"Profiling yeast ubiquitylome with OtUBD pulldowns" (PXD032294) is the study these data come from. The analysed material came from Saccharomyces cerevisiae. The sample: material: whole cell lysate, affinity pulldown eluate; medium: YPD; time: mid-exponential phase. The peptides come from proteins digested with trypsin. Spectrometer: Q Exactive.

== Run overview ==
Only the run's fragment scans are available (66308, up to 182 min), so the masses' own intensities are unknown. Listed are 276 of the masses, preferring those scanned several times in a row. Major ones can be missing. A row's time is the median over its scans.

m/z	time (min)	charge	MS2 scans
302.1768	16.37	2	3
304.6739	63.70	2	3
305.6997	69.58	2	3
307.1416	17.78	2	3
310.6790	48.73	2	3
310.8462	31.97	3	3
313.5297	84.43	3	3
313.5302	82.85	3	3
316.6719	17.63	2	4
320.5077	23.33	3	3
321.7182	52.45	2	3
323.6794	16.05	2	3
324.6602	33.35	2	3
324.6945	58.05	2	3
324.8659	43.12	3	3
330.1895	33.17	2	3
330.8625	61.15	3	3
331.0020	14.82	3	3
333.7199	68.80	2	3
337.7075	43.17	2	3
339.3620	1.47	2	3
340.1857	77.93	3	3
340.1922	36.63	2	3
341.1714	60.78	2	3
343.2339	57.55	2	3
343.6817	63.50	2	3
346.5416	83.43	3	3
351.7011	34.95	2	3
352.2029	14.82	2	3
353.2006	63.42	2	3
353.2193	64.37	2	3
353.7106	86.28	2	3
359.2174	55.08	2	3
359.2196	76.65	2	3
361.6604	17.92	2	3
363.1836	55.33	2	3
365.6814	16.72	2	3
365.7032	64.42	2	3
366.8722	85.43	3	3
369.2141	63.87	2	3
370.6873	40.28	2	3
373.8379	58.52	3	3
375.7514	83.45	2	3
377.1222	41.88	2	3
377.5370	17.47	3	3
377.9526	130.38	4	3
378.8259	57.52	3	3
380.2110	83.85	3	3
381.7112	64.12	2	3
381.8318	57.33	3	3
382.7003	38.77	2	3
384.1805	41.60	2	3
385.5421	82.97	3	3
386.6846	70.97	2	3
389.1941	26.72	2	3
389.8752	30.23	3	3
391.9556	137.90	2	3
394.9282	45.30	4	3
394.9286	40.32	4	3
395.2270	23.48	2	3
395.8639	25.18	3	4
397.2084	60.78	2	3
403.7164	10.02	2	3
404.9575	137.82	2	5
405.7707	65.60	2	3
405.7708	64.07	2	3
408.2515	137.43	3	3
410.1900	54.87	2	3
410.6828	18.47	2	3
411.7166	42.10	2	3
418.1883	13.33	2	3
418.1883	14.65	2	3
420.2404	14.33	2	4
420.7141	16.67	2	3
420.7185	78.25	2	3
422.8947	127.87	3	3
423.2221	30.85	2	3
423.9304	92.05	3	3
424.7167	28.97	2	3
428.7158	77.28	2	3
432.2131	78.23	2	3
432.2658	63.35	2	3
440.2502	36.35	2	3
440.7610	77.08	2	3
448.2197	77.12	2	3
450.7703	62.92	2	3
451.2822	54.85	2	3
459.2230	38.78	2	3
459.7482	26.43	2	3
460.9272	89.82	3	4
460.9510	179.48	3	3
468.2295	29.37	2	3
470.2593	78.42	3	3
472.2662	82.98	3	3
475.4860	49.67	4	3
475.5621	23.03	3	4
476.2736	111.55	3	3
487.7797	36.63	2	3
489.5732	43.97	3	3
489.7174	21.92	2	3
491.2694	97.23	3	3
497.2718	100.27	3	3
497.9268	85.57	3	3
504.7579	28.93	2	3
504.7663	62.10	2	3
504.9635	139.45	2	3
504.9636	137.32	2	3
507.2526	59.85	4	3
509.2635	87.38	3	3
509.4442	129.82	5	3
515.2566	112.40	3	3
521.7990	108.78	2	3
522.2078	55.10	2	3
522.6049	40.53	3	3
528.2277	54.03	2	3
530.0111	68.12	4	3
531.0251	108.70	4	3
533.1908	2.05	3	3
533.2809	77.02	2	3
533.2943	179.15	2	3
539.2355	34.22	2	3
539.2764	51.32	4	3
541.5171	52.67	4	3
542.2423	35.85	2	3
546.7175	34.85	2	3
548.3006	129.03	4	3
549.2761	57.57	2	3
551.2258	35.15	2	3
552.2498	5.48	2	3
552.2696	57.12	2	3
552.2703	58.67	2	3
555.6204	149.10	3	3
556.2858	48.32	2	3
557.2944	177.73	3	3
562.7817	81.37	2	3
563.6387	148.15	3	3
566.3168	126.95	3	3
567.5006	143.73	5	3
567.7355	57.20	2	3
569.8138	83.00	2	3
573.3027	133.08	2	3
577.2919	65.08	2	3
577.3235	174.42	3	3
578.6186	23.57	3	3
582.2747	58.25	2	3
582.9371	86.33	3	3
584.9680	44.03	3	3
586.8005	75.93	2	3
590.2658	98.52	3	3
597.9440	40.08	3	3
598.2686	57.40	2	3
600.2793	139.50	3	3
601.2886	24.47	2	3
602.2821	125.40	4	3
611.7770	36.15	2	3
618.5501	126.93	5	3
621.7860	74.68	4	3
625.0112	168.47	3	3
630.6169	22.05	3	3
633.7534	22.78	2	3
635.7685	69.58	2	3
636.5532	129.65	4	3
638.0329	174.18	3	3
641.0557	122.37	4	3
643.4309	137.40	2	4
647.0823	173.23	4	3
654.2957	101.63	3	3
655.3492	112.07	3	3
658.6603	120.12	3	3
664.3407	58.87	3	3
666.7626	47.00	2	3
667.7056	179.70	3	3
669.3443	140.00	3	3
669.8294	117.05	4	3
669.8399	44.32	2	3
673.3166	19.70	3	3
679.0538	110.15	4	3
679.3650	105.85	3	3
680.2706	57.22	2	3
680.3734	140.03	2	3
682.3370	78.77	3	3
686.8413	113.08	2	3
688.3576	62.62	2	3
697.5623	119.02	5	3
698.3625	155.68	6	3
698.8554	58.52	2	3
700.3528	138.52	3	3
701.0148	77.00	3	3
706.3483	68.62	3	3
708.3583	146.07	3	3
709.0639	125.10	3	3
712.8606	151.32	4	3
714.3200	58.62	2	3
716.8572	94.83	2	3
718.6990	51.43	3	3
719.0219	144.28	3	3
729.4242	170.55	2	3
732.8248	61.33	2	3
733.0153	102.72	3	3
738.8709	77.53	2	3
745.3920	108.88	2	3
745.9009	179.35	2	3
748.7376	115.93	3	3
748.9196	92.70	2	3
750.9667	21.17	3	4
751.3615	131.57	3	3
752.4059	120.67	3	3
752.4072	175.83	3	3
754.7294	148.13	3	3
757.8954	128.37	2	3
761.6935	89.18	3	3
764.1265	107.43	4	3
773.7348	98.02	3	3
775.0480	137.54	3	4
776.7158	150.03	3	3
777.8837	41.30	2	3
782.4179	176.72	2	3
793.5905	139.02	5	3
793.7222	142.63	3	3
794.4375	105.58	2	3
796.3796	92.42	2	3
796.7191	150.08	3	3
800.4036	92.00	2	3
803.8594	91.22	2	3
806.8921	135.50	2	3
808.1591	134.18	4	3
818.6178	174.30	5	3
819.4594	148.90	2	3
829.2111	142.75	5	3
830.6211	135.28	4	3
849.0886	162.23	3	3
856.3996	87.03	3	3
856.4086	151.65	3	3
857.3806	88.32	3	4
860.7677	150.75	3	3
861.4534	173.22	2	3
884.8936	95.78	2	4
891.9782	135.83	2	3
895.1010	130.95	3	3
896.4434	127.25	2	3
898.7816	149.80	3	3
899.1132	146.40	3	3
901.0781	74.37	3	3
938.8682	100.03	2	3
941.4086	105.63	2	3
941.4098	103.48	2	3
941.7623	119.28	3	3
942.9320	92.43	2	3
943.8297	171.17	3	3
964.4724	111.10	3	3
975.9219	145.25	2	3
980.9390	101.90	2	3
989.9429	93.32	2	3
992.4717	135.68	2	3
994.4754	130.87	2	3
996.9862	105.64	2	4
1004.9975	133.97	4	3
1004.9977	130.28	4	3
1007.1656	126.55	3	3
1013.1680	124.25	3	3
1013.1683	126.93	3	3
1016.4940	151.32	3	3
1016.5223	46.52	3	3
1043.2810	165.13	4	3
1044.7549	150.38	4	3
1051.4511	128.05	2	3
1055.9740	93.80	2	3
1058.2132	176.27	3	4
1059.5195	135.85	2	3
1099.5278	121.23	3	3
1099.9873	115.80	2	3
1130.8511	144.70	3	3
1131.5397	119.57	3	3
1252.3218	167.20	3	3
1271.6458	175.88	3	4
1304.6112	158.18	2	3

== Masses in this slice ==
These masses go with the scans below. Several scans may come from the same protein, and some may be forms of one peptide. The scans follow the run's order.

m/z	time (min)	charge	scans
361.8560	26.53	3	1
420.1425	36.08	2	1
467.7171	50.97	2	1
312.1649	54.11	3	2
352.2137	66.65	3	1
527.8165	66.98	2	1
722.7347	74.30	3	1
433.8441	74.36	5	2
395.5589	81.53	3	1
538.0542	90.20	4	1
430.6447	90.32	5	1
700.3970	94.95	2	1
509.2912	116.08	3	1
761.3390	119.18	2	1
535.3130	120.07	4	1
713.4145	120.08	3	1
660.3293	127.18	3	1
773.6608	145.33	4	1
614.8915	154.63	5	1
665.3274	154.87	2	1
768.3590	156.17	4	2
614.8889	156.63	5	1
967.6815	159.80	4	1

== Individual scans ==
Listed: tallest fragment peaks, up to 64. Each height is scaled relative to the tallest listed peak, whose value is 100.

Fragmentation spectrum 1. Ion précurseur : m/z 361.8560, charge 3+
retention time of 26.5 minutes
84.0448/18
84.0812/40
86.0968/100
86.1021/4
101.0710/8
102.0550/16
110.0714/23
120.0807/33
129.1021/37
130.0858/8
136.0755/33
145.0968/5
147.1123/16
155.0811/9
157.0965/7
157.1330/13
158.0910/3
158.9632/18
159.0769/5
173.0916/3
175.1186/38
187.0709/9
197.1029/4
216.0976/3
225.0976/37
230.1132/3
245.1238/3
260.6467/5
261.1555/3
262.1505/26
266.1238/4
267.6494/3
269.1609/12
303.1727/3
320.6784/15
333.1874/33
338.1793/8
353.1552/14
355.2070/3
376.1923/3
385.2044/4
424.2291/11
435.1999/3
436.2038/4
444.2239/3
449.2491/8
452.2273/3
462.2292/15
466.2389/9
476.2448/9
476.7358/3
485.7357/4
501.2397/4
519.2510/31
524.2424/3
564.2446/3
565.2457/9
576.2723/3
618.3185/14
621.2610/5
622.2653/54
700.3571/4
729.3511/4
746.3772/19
Assignment: LSHQVGEASR
Estimated confidence: secure, 99%
Protein: Acetyl-CoA carboxylase (ACC1, Q00955)
Peak labels: 84.0448 -> imm. E-H2O; 86.0968 -> imm. L/I; 101.0710 -> imm. Q; 102.0550 -> imm. E; 110.0714 -> imm. H; 158.0910 -> y1-NH3+; 175.1186 -> y1+; 245.1238 -> y2-NH3+; 262.1505 -> y2+; 333.1874 -> y3+; 338.1793 -> b3+; 353.1552 -> int. SHQ; 376.1923 -> b7++; 444.2239 -> y4-H2O+; 452.2273 -> int. SHQV; 462.2292 -> y4+; 466.2389 -> b4+; 476.7358 -> y9-H2O++; 485.7357 -> y9++; 501.2397 -> y5-H2O+; 519.2510 -> y5+; 618.3185 -> y6+; 729.3511 -> y7-NH3+; 746.3772 -> y7+

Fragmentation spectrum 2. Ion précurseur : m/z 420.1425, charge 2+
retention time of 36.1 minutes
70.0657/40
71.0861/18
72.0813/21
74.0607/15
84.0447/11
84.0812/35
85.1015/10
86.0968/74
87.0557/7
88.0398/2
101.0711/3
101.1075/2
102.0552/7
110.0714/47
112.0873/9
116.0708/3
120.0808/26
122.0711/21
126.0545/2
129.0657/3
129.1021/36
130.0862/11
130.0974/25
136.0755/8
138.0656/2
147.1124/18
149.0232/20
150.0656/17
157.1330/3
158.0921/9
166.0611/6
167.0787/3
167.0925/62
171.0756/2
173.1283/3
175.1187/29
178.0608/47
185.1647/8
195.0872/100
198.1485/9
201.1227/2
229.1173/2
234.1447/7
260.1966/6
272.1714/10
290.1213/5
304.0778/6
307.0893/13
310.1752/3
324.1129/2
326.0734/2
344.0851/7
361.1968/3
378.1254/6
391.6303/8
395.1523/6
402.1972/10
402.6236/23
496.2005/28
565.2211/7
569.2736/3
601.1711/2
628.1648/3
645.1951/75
Assignment: GHC(mmts)TAC(mmts)R
Estimated confidence: secure, 99%
Protein: Acetyl-CoA carboxylase (ACC1, Q00955)
Peak labels: 74.0607 -> imm. T; 110.0714 -> imm. H; 112.0873 -> imm. R-NH3; 158.0921 -> y1-NH3+; 167.0925 -> a2+; 175.1187 -> y1+; 195.0872 -> b2+; 307.0893 -> y2-NH3+; 324.1129 -> y2+; 326.0734 -> b3-H2O+; 344.0851 -> b3+; 378.1254 -> y3-NH3+; 391.6303 -> y6++; 395.1523 -> y3+; 496.2005 -> y4+; 628.1648 -> y5-NH3+; 645.1951 -> y5+

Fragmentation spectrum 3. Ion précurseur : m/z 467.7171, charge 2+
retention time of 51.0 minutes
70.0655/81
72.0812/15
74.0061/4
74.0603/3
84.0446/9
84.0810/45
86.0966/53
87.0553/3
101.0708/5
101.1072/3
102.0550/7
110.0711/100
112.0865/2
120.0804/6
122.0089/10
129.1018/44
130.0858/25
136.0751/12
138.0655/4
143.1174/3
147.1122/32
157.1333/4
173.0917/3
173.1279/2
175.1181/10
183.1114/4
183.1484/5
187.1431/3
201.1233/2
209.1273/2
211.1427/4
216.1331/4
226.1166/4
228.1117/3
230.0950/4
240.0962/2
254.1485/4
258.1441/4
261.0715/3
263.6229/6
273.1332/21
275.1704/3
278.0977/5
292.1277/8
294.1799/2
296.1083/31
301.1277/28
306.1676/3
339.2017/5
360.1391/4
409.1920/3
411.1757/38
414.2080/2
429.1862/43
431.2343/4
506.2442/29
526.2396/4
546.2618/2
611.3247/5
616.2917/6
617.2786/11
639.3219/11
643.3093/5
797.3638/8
Assignment: HYQPLC(mmts)K
Estimated confidence: secure, 99%
Protein: Acetyl-CoA carboxylase (ACC1, Q00955)
Peak labels: 70.0655 -> imm. P; 84.0446 -> imm. Q-NH3; 84.0810 -> imm. K-NH3; 86.0966 -> imm. L/I; 101.0708 -> imm. Q; 101.1072 -> imm. K; 110.0711 -> imm. H; 129.1018 -> y1-H2O+; 130.0858 -> y1-NH3+; 136.0751 -> imm. Y; 147.1122 -> y1+; 183.1484 -> int. PL-CO; 211.1427 -> int. PL; 226.1166 -> int. QP; 263.6229 -> b4++; 273.1332 -> a2+; 278.0977 -> y2-H2O+; 292.1277 -> int. YQ; 296.1083 -> y2+; 301.1277 -> b2+; 339.2017 -> int. QPL; 360.1391 -> int. PLC(mmts); 409.1920 -> y3+; 411.1757 -> b3-H2O+; 429.1862 -> b3+; 506.2442 -> y4+; 526.2396 -> b4+; 611.3247 -> a5+; 617.2786 -> y5-NH3+; 639.3219 -> b5+; 797.3638 -> y6+

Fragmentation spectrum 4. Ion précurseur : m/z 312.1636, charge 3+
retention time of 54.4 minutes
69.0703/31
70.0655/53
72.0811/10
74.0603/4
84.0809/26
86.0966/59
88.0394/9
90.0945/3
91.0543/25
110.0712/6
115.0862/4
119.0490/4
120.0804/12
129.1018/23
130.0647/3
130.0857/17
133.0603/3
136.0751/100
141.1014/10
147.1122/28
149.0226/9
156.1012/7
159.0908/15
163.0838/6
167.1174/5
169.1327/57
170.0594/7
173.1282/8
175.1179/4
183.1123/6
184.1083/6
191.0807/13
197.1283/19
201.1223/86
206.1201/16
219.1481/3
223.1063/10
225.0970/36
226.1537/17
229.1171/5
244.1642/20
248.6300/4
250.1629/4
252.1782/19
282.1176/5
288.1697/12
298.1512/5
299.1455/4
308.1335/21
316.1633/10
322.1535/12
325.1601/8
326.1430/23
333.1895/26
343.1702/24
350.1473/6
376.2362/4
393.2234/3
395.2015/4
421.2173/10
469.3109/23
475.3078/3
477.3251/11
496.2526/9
Assignment: SHTIYWK
Estimated confidence: secure, 99%
Protein: Acetyl-CoA carboxylase (ACC1, Q00955)
Peak labels: 74.0603 -> y1++; 84.0809 -> imm. K-NH3; 86.0966 -> imm. L/I; 110.0712 -> imm. H; 129.1018 -> y1-H2O+; 130.0857 -> y1-NH3+; 136.0751 -> imm. Y; 147.1122 -> y1+; 159.0908 -> imm. W; 225.0970 -> b2+; 248.6300 -> y3++; 298.1512 -> a3+; 308.1335 -> b3-H2O+; 316.1633 -> y2-NH3+; 326.1430 -> b3+; 333.1895 -> y2+; 421.2173 -> b4-H2O+; 496.2526 -> y3+

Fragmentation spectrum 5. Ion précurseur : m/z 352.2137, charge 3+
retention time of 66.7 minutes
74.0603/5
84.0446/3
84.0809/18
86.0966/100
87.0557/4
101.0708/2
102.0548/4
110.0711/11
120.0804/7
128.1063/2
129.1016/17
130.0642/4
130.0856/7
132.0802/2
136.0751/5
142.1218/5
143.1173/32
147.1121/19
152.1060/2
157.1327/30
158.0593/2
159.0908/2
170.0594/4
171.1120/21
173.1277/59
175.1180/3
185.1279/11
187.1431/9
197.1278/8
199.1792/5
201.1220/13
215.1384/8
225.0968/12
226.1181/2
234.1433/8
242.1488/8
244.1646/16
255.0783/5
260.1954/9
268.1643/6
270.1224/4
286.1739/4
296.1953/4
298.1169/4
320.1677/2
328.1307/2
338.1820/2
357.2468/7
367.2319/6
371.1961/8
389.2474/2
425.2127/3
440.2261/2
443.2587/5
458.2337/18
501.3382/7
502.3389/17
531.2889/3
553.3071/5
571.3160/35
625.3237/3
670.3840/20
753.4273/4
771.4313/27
Assignment: VALTVLSHSK
Estimated confidence: secure, 99%
Protein: Acetyl-CoA carboxylase (ACC1, Q00955)
Peak labels: 74.0603 -> y1++; 84.0809 -> imm. K-NH3; 86.0966 -> imm. L/I; 110.0711 -> imm. H; 129.1016 -> y1-H2O+; 130.0856 -> y1-NH3+; 143.1173 -> a2+; 147.1121 -> y1+; 157.1327 -> int. AL-CO; 171.1120 -> b2+; 173.1277 -> int. TV-CO; 185.1279 -> int. AL; 187.1431 -> int. LT-CO; 197.1278 -> int. LT-H2O; 201.1220 -> int. TV; 215.1384 -> int. LT; 225.0968 -> int. SH; 234.1433 -> y2+; 268.1643 -> int. ALT-H2O; 286.1739 -> int. ALT; 320.1677 -> int. LSH-H2O; 338.1820 -> int. LSH; 367.2319 -> b4-H2O+; 425.2127 -> int. LSHS; 440.2261 -> y4-H2O+; 458.2337 -> y4+; 553.3071 -> y5-H2O+; 571.3160 -> y5+; 670.3840 -> y6+; 753.4273 -> y7-H2O+; 771.4313 -> y7+

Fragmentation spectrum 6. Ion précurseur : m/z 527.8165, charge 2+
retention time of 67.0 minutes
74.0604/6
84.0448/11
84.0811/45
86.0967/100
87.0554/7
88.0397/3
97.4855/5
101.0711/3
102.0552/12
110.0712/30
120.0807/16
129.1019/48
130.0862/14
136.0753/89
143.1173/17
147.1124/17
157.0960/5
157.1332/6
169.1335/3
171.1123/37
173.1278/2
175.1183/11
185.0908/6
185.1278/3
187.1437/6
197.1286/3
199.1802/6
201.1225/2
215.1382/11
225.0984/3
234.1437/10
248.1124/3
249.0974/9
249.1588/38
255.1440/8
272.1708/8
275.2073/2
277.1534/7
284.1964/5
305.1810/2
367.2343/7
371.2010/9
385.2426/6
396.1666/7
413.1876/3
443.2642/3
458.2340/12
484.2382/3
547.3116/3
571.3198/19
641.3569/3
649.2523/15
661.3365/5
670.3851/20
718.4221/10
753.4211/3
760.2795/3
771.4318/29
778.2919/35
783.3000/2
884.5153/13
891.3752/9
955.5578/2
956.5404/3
The same neutral mass as scan 5, in a different charge state and at about the same time. The peaks in common include scan 5's b2+, y1+, y2+, y4+, y5+, y6+ and y7+.
Assignment: VALTVLSHSK
Estimated confidence: secure, 99%
Protein: Acetyl-CoA carboxylase (ACC1, Q00955)
Peak labels: 74.0604 -> imm. T; 84.0811 -> imm. K-NH3; 86.0967 -> imm. L/I; 110.0712 -> imm. H; 129.1019 -> y1-H2O+; 130.0862 -> y1-NH3+; 143.1173 -> a2+; 147.1124 -> y1+; 157.1332 -> int. AL-CO; 171.1123 -> b2+; 173.1278 -> int. TV-CO; 185.1278 -> int. AL; 187.1437 -> int. LT-CO; 197.1286 -> int. LT-H2O; 201.1225 -> int. TV; 215.1382 -> int. LT; 225.0984 -> int. SH; 234.1437 -> y2+; 277.1534 -> y5-H2O++; 284.1964 -> b3+; 367.2343 -> b4-H2O+; 371.2010 -> y3+; 385.2426 -> b4+; 458.2340 -> y4+; 571.3198 -> y5+; 670.3851 -> y6+; 753.4211 -> y7-H2O+; 771.4318 -> y7+; 884.5153 -> y8+; 955.5578 -> y9+

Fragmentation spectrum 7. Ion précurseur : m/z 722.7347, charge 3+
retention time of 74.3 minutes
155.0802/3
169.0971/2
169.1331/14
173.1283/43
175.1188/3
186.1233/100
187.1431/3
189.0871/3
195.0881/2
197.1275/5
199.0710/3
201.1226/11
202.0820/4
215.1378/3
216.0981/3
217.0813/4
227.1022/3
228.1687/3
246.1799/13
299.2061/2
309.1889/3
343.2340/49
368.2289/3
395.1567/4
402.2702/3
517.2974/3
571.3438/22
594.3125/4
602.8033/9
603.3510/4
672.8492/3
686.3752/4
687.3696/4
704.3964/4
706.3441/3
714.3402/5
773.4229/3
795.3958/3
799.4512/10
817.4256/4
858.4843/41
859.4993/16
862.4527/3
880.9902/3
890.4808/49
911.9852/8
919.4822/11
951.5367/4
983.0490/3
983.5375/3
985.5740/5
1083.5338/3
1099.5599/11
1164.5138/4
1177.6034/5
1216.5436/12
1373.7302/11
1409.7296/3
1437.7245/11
Assignment: SLGKPGSM(ox)HLRPIATPYPVK at M+1
Estimated confidence: probable, 85%
Protein: Acetyl-CoA carboxylase (ACC1, Q00955)
Peak labels: 155.0802 -> int. PG; 169.1331 -> int. PV-CO; 173.1283 -> a2+; 186.1233 -> int. GK; 197.1275 -> int. PV; 201.1226 -> b2+; 228.1687 -> y2-H2O+; 246.1799 -> y2+; 299.2061 -> int. LGK; 343.2340 -> y3+; 368.2289 -> b4-H2O+; 571.3438 -> y10++; 603.3510 -> y5+; 687.3696 -> y6-NH3+; 704.3964 -> y6+; 773.4229 -> b15-NH3++; 858.4843 -> y16-CH4SO++; 890.4808 -> y16++; 911.9852 -> b17++; 983.0490 -> y18++; 985.5740 -> y9+; 1373.7302 -> b13-NH3+

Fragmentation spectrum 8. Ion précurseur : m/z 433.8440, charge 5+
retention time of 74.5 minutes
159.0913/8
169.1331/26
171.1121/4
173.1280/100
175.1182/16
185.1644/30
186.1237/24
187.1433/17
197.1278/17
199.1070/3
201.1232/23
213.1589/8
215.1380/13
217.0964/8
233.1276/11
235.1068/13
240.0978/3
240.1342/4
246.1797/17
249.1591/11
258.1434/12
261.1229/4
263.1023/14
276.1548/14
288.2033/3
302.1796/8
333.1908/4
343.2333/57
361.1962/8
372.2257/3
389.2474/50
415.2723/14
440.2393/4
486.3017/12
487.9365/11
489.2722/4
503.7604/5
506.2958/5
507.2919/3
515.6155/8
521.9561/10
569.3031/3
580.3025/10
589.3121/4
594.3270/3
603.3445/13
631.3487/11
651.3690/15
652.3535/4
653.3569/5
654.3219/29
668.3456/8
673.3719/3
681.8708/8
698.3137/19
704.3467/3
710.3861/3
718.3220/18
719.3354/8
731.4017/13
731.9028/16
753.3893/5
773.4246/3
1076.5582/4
Assignment: SLGKPGSM(ox)HLRPIATPYPVK
Estimated confidence: probable, 90%
Protein: Acetyl-CoA carboxylase (ACC1, Q00955)
Peak labels: 173.1280 -> a2+; 201.1232 -> b2+; 240.1342 -> b3-H2O+; 246.1797 -> y2+; 258.1434 -> b3+; 302.1796 -> y5++; 343.2333 -> y3+; 487.9365 -> b14+++; 489.2722 -> y4-NH3+; 503.7604 -> b10-H2O++; 506.2958 -> y4+; 603.3445 -> y5+; 710.3861 -> b8-CH4SO+; 731.4017 -> b14++; 731.9028 -> b14++ M+1

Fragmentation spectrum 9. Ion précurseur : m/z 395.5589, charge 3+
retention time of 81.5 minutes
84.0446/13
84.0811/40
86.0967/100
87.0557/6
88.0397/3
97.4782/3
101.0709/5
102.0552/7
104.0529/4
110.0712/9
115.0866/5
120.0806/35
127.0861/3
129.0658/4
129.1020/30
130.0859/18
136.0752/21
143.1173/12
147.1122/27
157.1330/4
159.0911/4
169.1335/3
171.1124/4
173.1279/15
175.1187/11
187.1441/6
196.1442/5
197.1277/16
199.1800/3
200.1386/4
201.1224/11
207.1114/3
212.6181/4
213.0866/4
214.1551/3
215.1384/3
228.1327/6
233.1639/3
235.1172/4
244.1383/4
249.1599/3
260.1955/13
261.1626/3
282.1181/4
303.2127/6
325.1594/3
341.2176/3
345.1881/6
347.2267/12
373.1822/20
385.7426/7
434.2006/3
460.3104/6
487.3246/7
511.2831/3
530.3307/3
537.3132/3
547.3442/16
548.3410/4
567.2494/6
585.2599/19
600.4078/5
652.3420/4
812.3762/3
Assignment: RSEPDLNILK
Estimated confidence: secure, 99%
Protein: Acetyl-CoA carboxylase (ACC1, Q00955)
Peak labels: 84.0446 -> imm. E-H2O; 84.0811 -> imm. K-NH3; 86.0967 -> imm. L/I; 87.0557 -> imm. N; 88.0397 -> imm. D; 102.0552 -> imm. E; 129.1020 -> y1-H2O+; 130.0859 -> y1-NH3+; 147.1122 -> y1+; 187.1441 -> y3++; 244.1383 -> b2+; 260.1955 -> y2+; 341.2176 -> int. LNI; 345.1881 -> a3+; 373.1822 -> b3+; 487.3246 -> y4+; 567.2494 -> b5-H2O+; 585.2599 -> b5+; 600.4078 -> y5+; 812.3762 -> b7+

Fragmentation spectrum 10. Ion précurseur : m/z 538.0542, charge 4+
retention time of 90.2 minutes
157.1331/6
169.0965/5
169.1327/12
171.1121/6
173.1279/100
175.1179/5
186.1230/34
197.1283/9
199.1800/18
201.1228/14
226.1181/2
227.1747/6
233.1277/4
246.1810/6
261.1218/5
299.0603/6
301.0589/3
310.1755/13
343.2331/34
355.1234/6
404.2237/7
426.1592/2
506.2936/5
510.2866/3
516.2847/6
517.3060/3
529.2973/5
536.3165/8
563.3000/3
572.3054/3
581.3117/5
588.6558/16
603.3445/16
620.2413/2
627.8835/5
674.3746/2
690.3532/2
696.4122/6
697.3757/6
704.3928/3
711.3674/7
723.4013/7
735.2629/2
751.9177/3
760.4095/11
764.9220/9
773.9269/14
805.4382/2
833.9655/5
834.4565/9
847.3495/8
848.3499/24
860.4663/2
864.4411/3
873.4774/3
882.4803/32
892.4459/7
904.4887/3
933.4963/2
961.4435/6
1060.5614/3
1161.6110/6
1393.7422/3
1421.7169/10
Relative to scan 8, the neutral mass is about 16.00 Da lighter. Recurring here: scan 8's b2+, y2+, y3+, y4+ and y5+. Shifted by that mass, divided by the ion's charge: that scan's b14++ to 723.4013.
Assignment: SLGKPGSMHLRPIATPYPVK
Estimated confidence: secure, 99%
Protein: Acetyl-CoA carboxylase (ACC1, Q00955)
Peak labels: 169.1327 -> int. PV-CO; 171.1121 -> int. LG; 173.1279 -> a2+; 186.1230 -> int. GK; 197.1283 -> int. PV; 201.1228 -> b2+; 233.1277 -> int. PY-CO; 246.1810 -> y2+; 261.1218 -> int. PY; 343.2331 -> y3+; 506.2936 -> y4+; 516.2847 -> b15+++; 588.6558 -> y16+++; 603.3445 -> y5+; 627.8835 -> y11++; 696.4122 -> y12++; 704.3928 -> y6+; 723.4013 -> b14++; 764.9220 -> b15-H2O++; 773.9269 -> b15++; 805.4382 -> y14++; 833.9655 -> y15++; 873.4774 -> y16-H2O++; 882.4803 -> y16++

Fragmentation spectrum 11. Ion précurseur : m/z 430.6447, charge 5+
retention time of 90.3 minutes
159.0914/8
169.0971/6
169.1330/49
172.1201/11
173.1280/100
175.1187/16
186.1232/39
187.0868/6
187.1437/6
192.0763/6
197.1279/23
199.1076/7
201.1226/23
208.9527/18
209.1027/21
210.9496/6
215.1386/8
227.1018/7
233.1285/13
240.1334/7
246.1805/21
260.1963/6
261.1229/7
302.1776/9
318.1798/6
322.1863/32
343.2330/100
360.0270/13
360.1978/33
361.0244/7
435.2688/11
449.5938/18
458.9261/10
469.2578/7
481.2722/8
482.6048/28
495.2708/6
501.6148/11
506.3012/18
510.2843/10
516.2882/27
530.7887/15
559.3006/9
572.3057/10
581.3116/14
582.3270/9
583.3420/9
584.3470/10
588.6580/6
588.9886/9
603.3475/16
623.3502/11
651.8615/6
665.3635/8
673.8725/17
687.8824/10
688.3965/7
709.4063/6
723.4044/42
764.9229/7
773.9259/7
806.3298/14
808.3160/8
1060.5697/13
Same neutral mass as scan 10, at another charge and at about the same time. Shared peaks include that scan's b14++, b15++, b15+++, y2+, y3+, y4+, y5+ and y16+++.
Assignment: SLGKPGSMHLRPIATPYPVK
Estimated confidence: probable, 90%
Protein: Acetyl-CoA carboxylase (ACC1, Q00955)
Peak labels: 169.1330 -> int. PV-CO; 172.1201 -> y3++; 173.1280 -> a2+; 186.1232 -> int. GK; 197.1279 -> int. PV; 199.1076 -> int. TP; 201.1226 -> b2+; 233.1285 -> int. PY-CO; 240.1334 -> b3-H2O+; 246.1805 -> y2+; 261.1229 -> int. PY; 302.1776 -> y5++; 343.2330 -> y3+; 458.9261 -> b13+++; 482.6048 -> b14+++; 506.3012 -> y4+; 516.2882 -> b15+++; 588.6580 -> y16+++; 588.9886 -> y16+++ M+1; 603.3475 -> y5+; 687.8824 -> b13++; 723.4044 -> b14++; 764.9229 -> b15-H2O++; 773.9259 -> b15++

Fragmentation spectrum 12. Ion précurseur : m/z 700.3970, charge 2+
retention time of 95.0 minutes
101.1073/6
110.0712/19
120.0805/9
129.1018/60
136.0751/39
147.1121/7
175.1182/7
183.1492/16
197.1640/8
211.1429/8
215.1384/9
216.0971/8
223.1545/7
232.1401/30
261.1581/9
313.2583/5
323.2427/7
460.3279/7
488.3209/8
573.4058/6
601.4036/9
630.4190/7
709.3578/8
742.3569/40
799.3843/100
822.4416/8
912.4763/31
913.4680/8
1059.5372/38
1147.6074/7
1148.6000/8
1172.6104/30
Assignment: KVIFIGPPGNAMR
Estimated confidence: secure, 99%
Protein: Acetyl-CoA carboxylase (ACC1, Q00955)
Peak labels: 101.1073 -> a1+; 120.0805 -> imm. F; 175.1182 -> y1+; 211.1429 -> b2-NH3+; 261.1581 -> int. IF; 313.2583 -> a3+; 323.2427 -> b3-H2O+; 460.3279 -> a4+; 488.3209 -> b4+; 573.4058 -> a5+; 601.4036 -> b5+; 742.3569 -> y7+; 799.3843 -> y8+; 912.4763 -> y9+; 1059.5372 -> y10+; 1172.6104 -> y11+

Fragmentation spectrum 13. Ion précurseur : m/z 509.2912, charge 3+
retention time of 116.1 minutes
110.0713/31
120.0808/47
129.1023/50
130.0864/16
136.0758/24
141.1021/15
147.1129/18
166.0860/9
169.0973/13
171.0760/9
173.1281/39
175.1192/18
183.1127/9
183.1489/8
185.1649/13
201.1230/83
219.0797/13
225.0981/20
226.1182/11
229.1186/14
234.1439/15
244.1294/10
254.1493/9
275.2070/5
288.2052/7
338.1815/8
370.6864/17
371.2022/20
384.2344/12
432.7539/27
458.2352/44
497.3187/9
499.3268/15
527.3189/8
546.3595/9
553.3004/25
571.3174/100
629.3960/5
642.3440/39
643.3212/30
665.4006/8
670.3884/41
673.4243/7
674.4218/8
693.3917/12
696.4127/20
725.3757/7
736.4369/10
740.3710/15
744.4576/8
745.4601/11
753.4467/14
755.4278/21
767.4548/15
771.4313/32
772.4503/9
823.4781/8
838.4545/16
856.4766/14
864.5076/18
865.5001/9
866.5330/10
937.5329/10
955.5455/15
Against scan 5, the neutral mass is about 471.23 Da heavier. The peaks in common include scan 5's y1+, y2+, y4+, y6+ and y7+. Moved by the same mass: that scan's b2+ to 642.3440 (b6+ here).
Assignment: DLDKVALTVLSHSK
Estimated confidence: secure, 99%
Protein: Acetyl-CoA carboxylase (ACC1, Q00955)
Peak labels: 110.0713 -> imm. H; 129.1023 -> y1-H2O+; 130.0864 -> y1-NH3+; 147.1129 -> y1+; 201.1230 -> a2+; 225.0981 -> int. SH; 229.1186 -> b2+; 234.1439 -> y2+; 244.1294 -> int. DK; 338.1815 -> int. LSH; 371.2022 -> y3+; 458.2352 -> y4+; 553.3004 -> b5-H2O+; 642.3440 -> b6+; 670.3884 -> y6+; 755.4278 -> b7+; 771.4313 -> y7+; 856.4766 -> b8+; 937.5329 -> b9-H2O+; 955.5455 -> b9+

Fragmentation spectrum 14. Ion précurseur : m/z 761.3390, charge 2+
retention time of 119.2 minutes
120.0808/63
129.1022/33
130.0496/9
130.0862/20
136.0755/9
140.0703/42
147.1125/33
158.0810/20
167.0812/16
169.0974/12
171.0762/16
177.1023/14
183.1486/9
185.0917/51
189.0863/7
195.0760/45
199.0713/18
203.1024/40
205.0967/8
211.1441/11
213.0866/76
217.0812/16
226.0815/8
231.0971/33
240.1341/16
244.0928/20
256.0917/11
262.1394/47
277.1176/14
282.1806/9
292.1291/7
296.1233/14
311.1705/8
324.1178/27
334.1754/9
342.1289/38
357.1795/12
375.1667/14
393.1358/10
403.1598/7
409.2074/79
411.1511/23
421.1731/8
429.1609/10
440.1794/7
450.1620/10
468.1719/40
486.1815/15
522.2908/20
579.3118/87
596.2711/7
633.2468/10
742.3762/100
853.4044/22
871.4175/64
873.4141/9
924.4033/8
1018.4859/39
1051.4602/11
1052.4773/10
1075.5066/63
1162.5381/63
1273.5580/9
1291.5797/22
Assignment: ETESGFEYGLFDK
Estimated confidence: secure, 99%
Protein: Acetyl-CoA carboxylase (ACC1, Q00955)
Peak labels: 120.0808 -> imm. F; 129.1022 -> y1-H2O+; 130.0862 -> y1-NH3+; 136.0755 -> imm. Y; 147.1125 -> y1+; 177.1023 -> int. GF-CO; 189.0863 -> int. ES-CO; 199.0713 -> int. ES-H2O; 203.1024 -> a2+; 205.0967 -> int. GF; 213.0866 -> b2-H2O+; 217.0812 -> int. ES; 231.0971 -> b2+; 262.1394 -> y2+; 277.1176 -> int. FE; 292.1291 -> int. SGF; 334.1754 -> int. YGL; 342.1289 -> b3-H2O+; 409.2074 -> y3+; 421.1731 -> int. ESGF; 429.1609 -> b4-H2O+; 440.1794 -> int. FEY; 486.1815 -> b5-H2O+; 522.2908 -> y4+; 579.3118 -> y5+; 633.2468 -> b6-H2O+; 742.3762 -> y6+; 853.4044 -> y7-H2O+; 871.4175 -> y7+; 1018.4859 -> y8+; 1075.5066 -> y9+; 1162.5381 -> y10+; 1291.5797 -> y11+

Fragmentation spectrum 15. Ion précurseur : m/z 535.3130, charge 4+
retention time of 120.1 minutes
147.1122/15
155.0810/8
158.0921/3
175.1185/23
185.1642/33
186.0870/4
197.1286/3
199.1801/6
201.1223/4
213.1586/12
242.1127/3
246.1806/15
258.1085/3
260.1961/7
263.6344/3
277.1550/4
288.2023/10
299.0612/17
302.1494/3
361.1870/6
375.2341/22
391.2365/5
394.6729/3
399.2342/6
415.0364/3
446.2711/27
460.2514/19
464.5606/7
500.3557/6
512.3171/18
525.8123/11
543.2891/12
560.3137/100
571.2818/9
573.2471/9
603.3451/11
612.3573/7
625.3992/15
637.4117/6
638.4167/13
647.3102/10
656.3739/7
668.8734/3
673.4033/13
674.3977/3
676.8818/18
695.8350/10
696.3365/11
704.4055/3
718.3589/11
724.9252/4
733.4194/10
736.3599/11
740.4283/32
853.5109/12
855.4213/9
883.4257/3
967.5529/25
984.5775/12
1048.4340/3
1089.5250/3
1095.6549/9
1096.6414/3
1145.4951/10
Assignment: LREILDLNKQELINASIR
Estimated confidence: secure, 99%
Protein: Acetyl-CoA carboxylase (ACC1, Q00955)
Peak labels: 158.0921 -> y1-NH3+; 175.1185 -> y1+; 186.0870 -> int. NA; 201.1223 -> int. SI; 258.1085 -> int. QE; 288.2023 -> y2+; 375.2341 -> y3+; 399.2342 -> b3+; 446.2711 -> y4+; 512.3171 -> b4+; 543.2891 -> y5-NH3+; 560.3137 -> y5+; 612.3573 -> b10++; 625.3992 -> b5+; 656.3739 -> y6-NH3+; 673.4033 -> y6+; 676.8818 -> b11++; 733.4194 -> b12++; 740.4283 -> b6+; 853.5109 -> b7+; 967.5529 -> b8+; 1095.6549 -> b9+

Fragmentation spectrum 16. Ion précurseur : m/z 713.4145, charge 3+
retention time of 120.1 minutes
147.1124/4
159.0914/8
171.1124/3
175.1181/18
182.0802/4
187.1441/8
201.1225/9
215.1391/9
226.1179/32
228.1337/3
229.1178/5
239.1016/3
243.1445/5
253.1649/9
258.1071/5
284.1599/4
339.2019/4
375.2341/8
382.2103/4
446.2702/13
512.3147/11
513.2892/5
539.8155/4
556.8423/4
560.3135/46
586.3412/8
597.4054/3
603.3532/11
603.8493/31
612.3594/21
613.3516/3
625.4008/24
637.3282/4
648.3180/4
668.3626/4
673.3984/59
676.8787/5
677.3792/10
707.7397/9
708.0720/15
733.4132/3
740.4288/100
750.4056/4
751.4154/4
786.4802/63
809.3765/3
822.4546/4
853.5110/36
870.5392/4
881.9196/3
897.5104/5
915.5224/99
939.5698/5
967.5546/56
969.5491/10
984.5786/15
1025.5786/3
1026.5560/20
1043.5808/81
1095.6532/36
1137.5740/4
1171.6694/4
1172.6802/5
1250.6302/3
The same neutral mass as scan 15, at another charge and at about the same time. The peaks in common include that scan's b10++, b11++, b12++, y1+, y3+, y4+, y5+ and y6+.
Assignment: LREILDLNKQELINASIR
Estimated confidence: secure, 99%
Protein: Acetyl-CoA carboxylase (ACC1, Q00955)
Peak labels: 175.1181 -> y1+; 201.1225 -> int. SI; 228.1337 -> int. LN; 229.1178 -> int. LD; 243.1445 -> int. NK; 253.1649 -> b2-NH3+; 258.1071 -> int. QE; 375.2341 -> y3+; 382.2103 -> b3-NH3+; 446.2702 -> y4+; 512.3147 -> b4+; 513.2892 -> y9-H2O++; 539.8155 -> b9-NH3++; 560.3135 -> y5+; 586.3412 -> y10++; 597.4054 -> a5+; 603.3532 -> b10-H2O++; 603.8493 -> b10-NH3++; 612.3594 -> b10++; 625.4008 -> b5+; 668.3626 -> b11-NH3++; 673.3984 -> y6+; 676.8787 -> b11++; 707.7397 -> parent-NH3+++; 708.0720 -> parent-NH3+++ M+1; 733.4132 -> b12++; 740.4288 -> b6+; 786.4802 -> y7+; 853.5110 -> b7+; 897.5104 -> y8-H2O+; 915.5224 -> y8+; 967.5546 -> b8+; 1025.5786 -> y9-H2O+; 1026.5560 -> y9-NH3+; 1043.5808 -> y9+; 1095.6532 -> b9+; 1171.6694 -> y10+; 1172.6802 -> y10+ M+1

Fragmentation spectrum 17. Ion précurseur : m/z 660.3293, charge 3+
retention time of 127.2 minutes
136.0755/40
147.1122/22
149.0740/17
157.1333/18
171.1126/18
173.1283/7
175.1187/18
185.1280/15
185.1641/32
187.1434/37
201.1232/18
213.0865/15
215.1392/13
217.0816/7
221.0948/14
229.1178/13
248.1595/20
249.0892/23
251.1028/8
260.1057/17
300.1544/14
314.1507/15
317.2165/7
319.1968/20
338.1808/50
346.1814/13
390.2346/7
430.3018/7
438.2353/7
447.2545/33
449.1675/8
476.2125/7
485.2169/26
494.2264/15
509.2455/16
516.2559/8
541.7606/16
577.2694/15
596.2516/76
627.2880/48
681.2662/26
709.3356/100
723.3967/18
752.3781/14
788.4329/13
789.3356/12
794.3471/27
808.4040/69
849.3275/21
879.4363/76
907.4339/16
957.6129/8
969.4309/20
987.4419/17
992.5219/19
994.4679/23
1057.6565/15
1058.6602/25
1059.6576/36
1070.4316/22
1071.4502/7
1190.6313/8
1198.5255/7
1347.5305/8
Assignment: M(ox)TAEKPDPTLAVIC(mmts)GAATK
Estimated confidence: secure, 99%
Protein: Acetyl-CoA carboxylase (ACC1, Q00955)
Peak labels: 147.1122 -> y1+; 157.1333 -> int. LA-CO; 171.1126 -> int. AV; 185.1280 -> int. LA; 187.1434 -> int. TL-CO; 213.0865 -> int. PD; 215.1392 -> int. TL; 221.0948 -> a2+; 248.1595 -> y2+; 249.0892 -> b2+; 319.1968 -> y3+; 390.2346 -> y4+; 438.2353 -> int. KPDP; 447.2545 -> y5+; 449.1675 -> b4+; 485.2169 -> b9-H2O++; 494.2264 -> b9++; 541.7606 -> b10-H2O++; 577.2694 -> b5+; 596.2516 -> y6+; 709.3356 -> y7+; 789.3356 -> b7+; 808.4040 -> y8+; 879.4363 -> y9+; 969.4309 -> b9-H2O+; 987.4419 -> b9+; 992.5219 -> y10+; 1190.6313 -> y12+

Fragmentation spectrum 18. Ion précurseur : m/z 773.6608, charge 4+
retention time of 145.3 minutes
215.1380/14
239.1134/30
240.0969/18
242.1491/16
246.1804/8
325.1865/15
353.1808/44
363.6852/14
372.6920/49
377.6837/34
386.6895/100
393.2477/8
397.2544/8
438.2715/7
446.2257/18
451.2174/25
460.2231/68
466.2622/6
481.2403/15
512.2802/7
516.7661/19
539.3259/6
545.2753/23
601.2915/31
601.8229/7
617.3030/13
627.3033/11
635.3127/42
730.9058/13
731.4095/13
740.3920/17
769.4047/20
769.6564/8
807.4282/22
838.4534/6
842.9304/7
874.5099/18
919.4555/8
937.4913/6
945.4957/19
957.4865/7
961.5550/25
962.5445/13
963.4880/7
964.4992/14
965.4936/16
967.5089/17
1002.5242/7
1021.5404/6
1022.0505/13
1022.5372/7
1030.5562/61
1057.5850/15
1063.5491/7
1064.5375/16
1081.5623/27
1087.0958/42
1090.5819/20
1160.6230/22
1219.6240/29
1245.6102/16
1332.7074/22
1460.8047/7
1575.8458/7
Assignment: HTELPGHFIGLNTVDKLEESPLRDFVK
Estimated confidence: secure, 99%
Protein: Acetyl-CoA carboxylase (ACC1, Q00955)
Peak labels: 239.1134 -> b2+; 246.1804 -> y2+; 377.6837 -> b7-H2O++; 386.6895 -> b7++; 393.2477 -> y3+; 451.2174 -> b8-H2O++; 460.2231 -> b8++; 481.2403 -> b4+; 516.7661 -> b9++; 545.2753 -> b10++; 601.8229 -> b11++; 617.3030 -> b6-H2O+; 635.3127 -> b6+; 730.9058 -> y12++; 731.4095 -> y12++ M+1; 769.4047 -> parent-NH3++++; 769.6564 -> parent-NH3++++ M+1; 874.5099 -> y7+; 945.4957 -> y16++; 961.5550 -> y8+; 1021.5404 -> y18-H2O++; 1022.0505 -> y18-NH3++; 1030.5562 -> y18++; 1087.0958 -> y19++; 1090.5819 -> y9+; 1160.6230 -> y20++; 1219.6240 -> y10+; 1332.7074 -> y11+; 1460.8047 -> y12+; 1575.8458 -> y13+

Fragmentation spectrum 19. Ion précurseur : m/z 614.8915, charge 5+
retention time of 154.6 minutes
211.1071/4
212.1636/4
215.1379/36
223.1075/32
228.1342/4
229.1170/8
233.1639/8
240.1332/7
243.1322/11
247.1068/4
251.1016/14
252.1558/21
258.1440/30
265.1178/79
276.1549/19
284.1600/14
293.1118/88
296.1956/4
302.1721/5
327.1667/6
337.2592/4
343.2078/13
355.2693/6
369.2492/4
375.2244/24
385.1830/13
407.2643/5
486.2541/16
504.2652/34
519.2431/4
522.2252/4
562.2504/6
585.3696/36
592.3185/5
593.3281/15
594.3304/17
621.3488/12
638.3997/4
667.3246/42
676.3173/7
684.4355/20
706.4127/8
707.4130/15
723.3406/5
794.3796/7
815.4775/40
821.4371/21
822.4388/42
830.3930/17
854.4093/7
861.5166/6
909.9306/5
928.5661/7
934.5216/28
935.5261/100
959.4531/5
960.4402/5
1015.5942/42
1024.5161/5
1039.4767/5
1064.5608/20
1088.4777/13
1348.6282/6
Assignment: YSNGLEAHEHSIFVHFLEEYYEVEK at M+1
Estimated confidence: favoured, 80%
Competing matches: YSN(deam)GLEAHEHSIFVHFLEEYYEVEK, outside chance, 10%
The extra dalton could be deamidation or an isotope peak.
Protein: Acetyl-CoA carboxylase (ACC1, Q00955)
Peak labels, assuming the first: 223.1075 -> a2+; 251.1016 -> b2+; 258.1440 -> y2-H2O+; 276.1549 -> y2+; 375.2244 -> y3+; 486.2541 -> y4-H2O+; 504.2652 -> y4+; 519.2431 -> int. FLEE; 667.3246 -> y5+; 830.3930 -> y6+; 1088.4777 -> y8+; 1348.6282 -> y10+

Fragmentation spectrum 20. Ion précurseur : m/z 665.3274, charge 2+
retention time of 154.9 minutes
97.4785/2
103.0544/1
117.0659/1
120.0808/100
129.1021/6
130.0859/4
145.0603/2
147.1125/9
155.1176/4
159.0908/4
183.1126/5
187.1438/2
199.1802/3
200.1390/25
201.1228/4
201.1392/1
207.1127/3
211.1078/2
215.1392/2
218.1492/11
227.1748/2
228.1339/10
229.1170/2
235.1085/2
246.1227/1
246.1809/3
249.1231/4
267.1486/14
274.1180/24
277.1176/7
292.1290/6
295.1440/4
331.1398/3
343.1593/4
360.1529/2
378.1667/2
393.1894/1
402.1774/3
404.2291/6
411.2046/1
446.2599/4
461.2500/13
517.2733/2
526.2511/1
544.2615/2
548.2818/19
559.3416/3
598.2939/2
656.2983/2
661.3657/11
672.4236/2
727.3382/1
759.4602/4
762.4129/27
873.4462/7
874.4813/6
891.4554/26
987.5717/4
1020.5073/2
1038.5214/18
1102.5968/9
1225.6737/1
Assignment: GSFFETLSGWAK
Estimated confidence: secure, 99%
Protein: Acetyl-CoA carboxylase (ACC1, Q00955)
Peak labels: 117.0659 -> a2+; 120.0808 -> imm. F; 129.1021 -> y1-H2O+; 130.0859 -> y1-NH3+; 145.0603 -> b2+; 147.1125 -> y1+; 159.0908 -> imm. W; 187.1438 -> int. TL-CO; 200.1390 -> y2-H2O+; 201.1228 -> y2-NH3+; 207.1127 -> int. SF-CO; 215.1392 -> int. TL; 218.1492 -> y2+; 235.1085 -> int. SF; 249.1231 -> int. FE-CO; 267.1486 -> int. FF-CO; 274.1180 -> b3-H2O+; 277.1176 -> int. FE; 292.1290 -> b3+; 295.1440 -> int. FF; 331.1398 -> int. SGW; 360.1529 -> int. FET-H2O; 378.1667 -> int. FET; 402.1774 -> int. SGWA; 404.2291 -> y3+; 461.2500 -> y4+; 548.2818 -> y5+; 661.3657 -> y6+; 762.4129 -> y7+; 873.4462 -> y8-H2O+; 891.4554 -> y8+; 1020.5073 -> y9-H2O+; 1038.5214 -> y9+

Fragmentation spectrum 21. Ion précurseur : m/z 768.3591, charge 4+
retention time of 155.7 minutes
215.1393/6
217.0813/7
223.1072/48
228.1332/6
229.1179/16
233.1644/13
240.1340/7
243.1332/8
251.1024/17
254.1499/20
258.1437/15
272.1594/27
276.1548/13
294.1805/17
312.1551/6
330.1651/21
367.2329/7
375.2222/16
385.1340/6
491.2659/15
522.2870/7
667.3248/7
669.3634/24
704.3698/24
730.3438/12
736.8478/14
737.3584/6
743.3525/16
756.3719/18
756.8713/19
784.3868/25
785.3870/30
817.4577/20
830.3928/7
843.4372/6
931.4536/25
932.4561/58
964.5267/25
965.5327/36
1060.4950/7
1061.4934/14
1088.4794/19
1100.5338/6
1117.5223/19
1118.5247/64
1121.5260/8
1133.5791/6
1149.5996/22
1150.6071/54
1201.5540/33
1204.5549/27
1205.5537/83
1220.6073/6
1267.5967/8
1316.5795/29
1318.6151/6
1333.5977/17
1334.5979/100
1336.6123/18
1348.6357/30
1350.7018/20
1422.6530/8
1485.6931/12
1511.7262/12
Assignment: YSN(deam)GLEAHEHSIFVHFLEEYYEVEK
Estimated confidence: probable, 85%
Protein: Acetyl-CoA carboxylase (ACC1, Q00955)
Peak labels: 223.1072 -> a2+; 251.1024 -> b2+; 258.1437 -> y2-H2O+; 276.1548 -> y2+; 375.2222 -> y3+; 667.3248 -> y5+; 743.3525 -> y11++; 830.3928 -> y6+; 1088.4794 -> y8+; 1201.5540 -> y9+; 1348.6357 -> y10+; 1485.6931 -> y11+

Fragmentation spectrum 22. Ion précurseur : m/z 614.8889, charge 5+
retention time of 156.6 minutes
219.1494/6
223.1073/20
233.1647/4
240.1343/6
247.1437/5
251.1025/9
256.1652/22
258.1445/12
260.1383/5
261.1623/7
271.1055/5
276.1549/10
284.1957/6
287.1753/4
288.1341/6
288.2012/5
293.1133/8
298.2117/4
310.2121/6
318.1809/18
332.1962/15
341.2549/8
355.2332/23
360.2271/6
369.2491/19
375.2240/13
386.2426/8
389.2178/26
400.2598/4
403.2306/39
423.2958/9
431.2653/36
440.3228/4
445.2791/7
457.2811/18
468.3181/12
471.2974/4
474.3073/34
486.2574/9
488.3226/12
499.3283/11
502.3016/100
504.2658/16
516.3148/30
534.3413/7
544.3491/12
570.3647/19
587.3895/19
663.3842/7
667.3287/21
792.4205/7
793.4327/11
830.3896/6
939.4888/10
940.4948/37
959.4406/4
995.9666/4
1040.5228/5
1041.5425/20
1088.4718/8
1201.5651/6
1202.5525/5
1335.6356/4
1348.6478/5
The same neutral mass as scan 21, in a different charge state. The peaks in common include scan 21's b2+, y2+, y3+, y5+, y6+, y8+, y9+ and y10+.
Assignment: YSN(deam)GLEAHEHSIFVHFLEEYYEVEK
Estimated confidence: favoured, 70%
Protein: Acetyl-CoA carboxylase (ACC1, Q00955), if the peptide is right
Peak labels: 223.1073 -> a2+; 251.1025 -> b2+; 258.1445 -> y2-H2O+; 276.1549 -> y2+; 375.2240 -> y3+; 486.2574 -> y4-H2O+; 504.2658 -> y4+; 667.3287 -> y5+; 830.3896 -> y6+; 959.4406 -> y7+; 1088.4718 -> y8+; 1201.5651 -> y9+; 1202.5525 -> b20++; 1348.6478 -> y10+

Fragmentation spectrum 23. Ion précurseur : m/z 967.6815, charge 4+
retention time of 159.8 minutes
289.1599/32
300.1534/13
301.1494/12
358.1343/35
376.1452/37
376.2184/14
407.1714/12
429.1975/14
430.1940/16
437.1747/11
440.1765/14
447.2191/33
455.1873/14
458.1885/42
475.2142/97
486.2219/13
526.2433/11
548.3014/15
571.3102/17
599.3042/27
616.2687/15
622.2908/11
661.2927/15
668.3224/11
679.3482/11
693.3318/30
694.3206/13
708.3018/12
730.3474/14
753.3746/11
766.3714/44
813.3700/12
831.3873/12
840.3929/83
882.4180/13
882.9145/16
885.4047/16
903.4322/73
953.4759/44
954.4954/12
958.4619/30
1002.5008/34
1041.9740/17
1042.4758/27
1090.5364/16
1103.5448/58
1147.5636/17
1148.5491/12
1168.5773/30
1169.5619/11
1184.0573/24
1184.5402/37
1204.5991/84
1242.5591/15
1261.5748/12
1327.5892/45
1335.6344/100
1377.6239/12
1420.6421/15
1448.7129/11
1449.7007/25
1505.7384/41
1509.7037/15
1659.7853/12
Assignment: SSSNVWGYFSVGNN(deam)GNIHSFSDSQFGHIFAFGENR at M+1
Estimated confidence: uncertain, 40%
Competing matches: SSSNVWGYFSVGNNGN(deam)IHSFSDSQFGHIFAFGENR at M+1, outside chance, 30%; SSSNVWGYFSVGNNGNIHSFSDSQ(deam)FGHIFAFGENR at M+1, outside chance, 10%; SSSNVWGYFSVGN(deam)NGNIHSFSDSQFGHIFAFGENR at M+1, outside chance, 5%
Protein: Acetyl-CoA carboxylase (ACC1, Q00955)
Peak labels, assuming the first: 289.1599 -> y2+; 301.1494 -> int. SNV; 358.1343 -> b4-H2O+; 376.1452 -> b4+; 407.1714 -> int. WGY; 447.2191 -> a5+; 458.1885 -> b5-NH3+; 475.2142 -> b5+; 622.2908 -> y5+; 661.2927 -> b6+; 693.3318 -> y6+; 840.3929 -> y7+; 953.4759 -> y8+; 1041.9740 -> y18++; 1042.4758 -> y18++ M+1; 1090.5364 -> y9+; 1147.5636 -> y10+; 1184.0573 -> y21++; 1509.7037 -> y13+

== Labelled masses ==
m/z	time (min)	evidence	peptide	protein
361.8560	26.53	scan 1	LSHQVGEASR	ACC1
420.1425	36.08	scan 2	GHC(mmts)TAC(mmts)R	ACC1
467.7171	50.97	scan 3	HYQPLC(mmts)K	ACC1
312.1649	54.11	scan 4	SHTIYWK	ACC1
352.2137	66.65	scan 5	VALTVLSHSK	ACC1
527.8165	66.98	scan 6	VALTVLSHSK	ACC1
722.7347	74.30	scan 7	SLGKPGSM(ox)HLRPIATPYPVK at M+1	ACC1
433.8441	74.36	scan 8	SLGKPGSM(ox)HLRPIATPYPVK	ACC1
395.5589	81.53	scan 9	RSEPDLNILK	ACC1
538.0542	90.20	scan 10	SLGKPGSMHLRPIATPYPVK	ACC1
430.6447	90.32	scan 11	SLGKPGSMHLRPIATPYPVK	ACC1
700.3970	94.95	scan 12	KVIFIGPPGNAMR	ACC1
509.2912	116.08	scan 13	DLDKVALTVLSHSK	ACC1
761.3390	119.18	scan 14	ETESGFEYGLFDK	ACC1
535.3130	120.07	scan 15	LREILDLNKQELINASIR	ACC1
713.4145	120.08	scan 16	LREILDLNKQELINASIR	ACC1
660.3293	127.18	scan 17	M(ox)TAEKPDPTLAVIC(mmts)GAATK	ACC1
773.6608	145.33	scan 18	HTELPGHFIGLNTVDKLEESPLRDFVK	ACC1
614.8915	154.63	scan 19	YSNGLEAHEHSIFVHFLEEYYEVEK at M+1 (uncertain)	ACC1
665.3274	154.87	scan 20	GSFFETLSGWAK	ACC1
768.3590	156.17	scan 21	YSN(deam)GLEAHEHSIFVHFLEEYYEVEK	ACC1
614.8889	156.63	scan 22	YSN(deam)GLEAHEHSIFVHFLEEYYEVEK (uncertain)	ACC1, if the peptide is right
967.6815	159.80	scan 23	SSSNVWGYFSVGNN(deam)GNIHSFSDSQFGHIFAFGENR at M+1 (uncertain)	ACC1

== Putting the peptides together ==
- Scans 1, 2, 3, 4, 5, 6, 7, 8, 9, 10, 11, 12, 13, 14, 15, 16, 17, 18, 19, 20, 21 and 23: 16 peptides of Acetyl-CoA carboxylase (ACC1, Q00955). These scans cover residues 25-51, 169-181, 452-458, 482-516, 570-588, 671-677, 914-938, 961-974, 988-994, 1064-1073, 1242-1259, 1471-1490, 1851-1875 and 2139-2148 of its 2233 residues. Scan 22 may belong here too.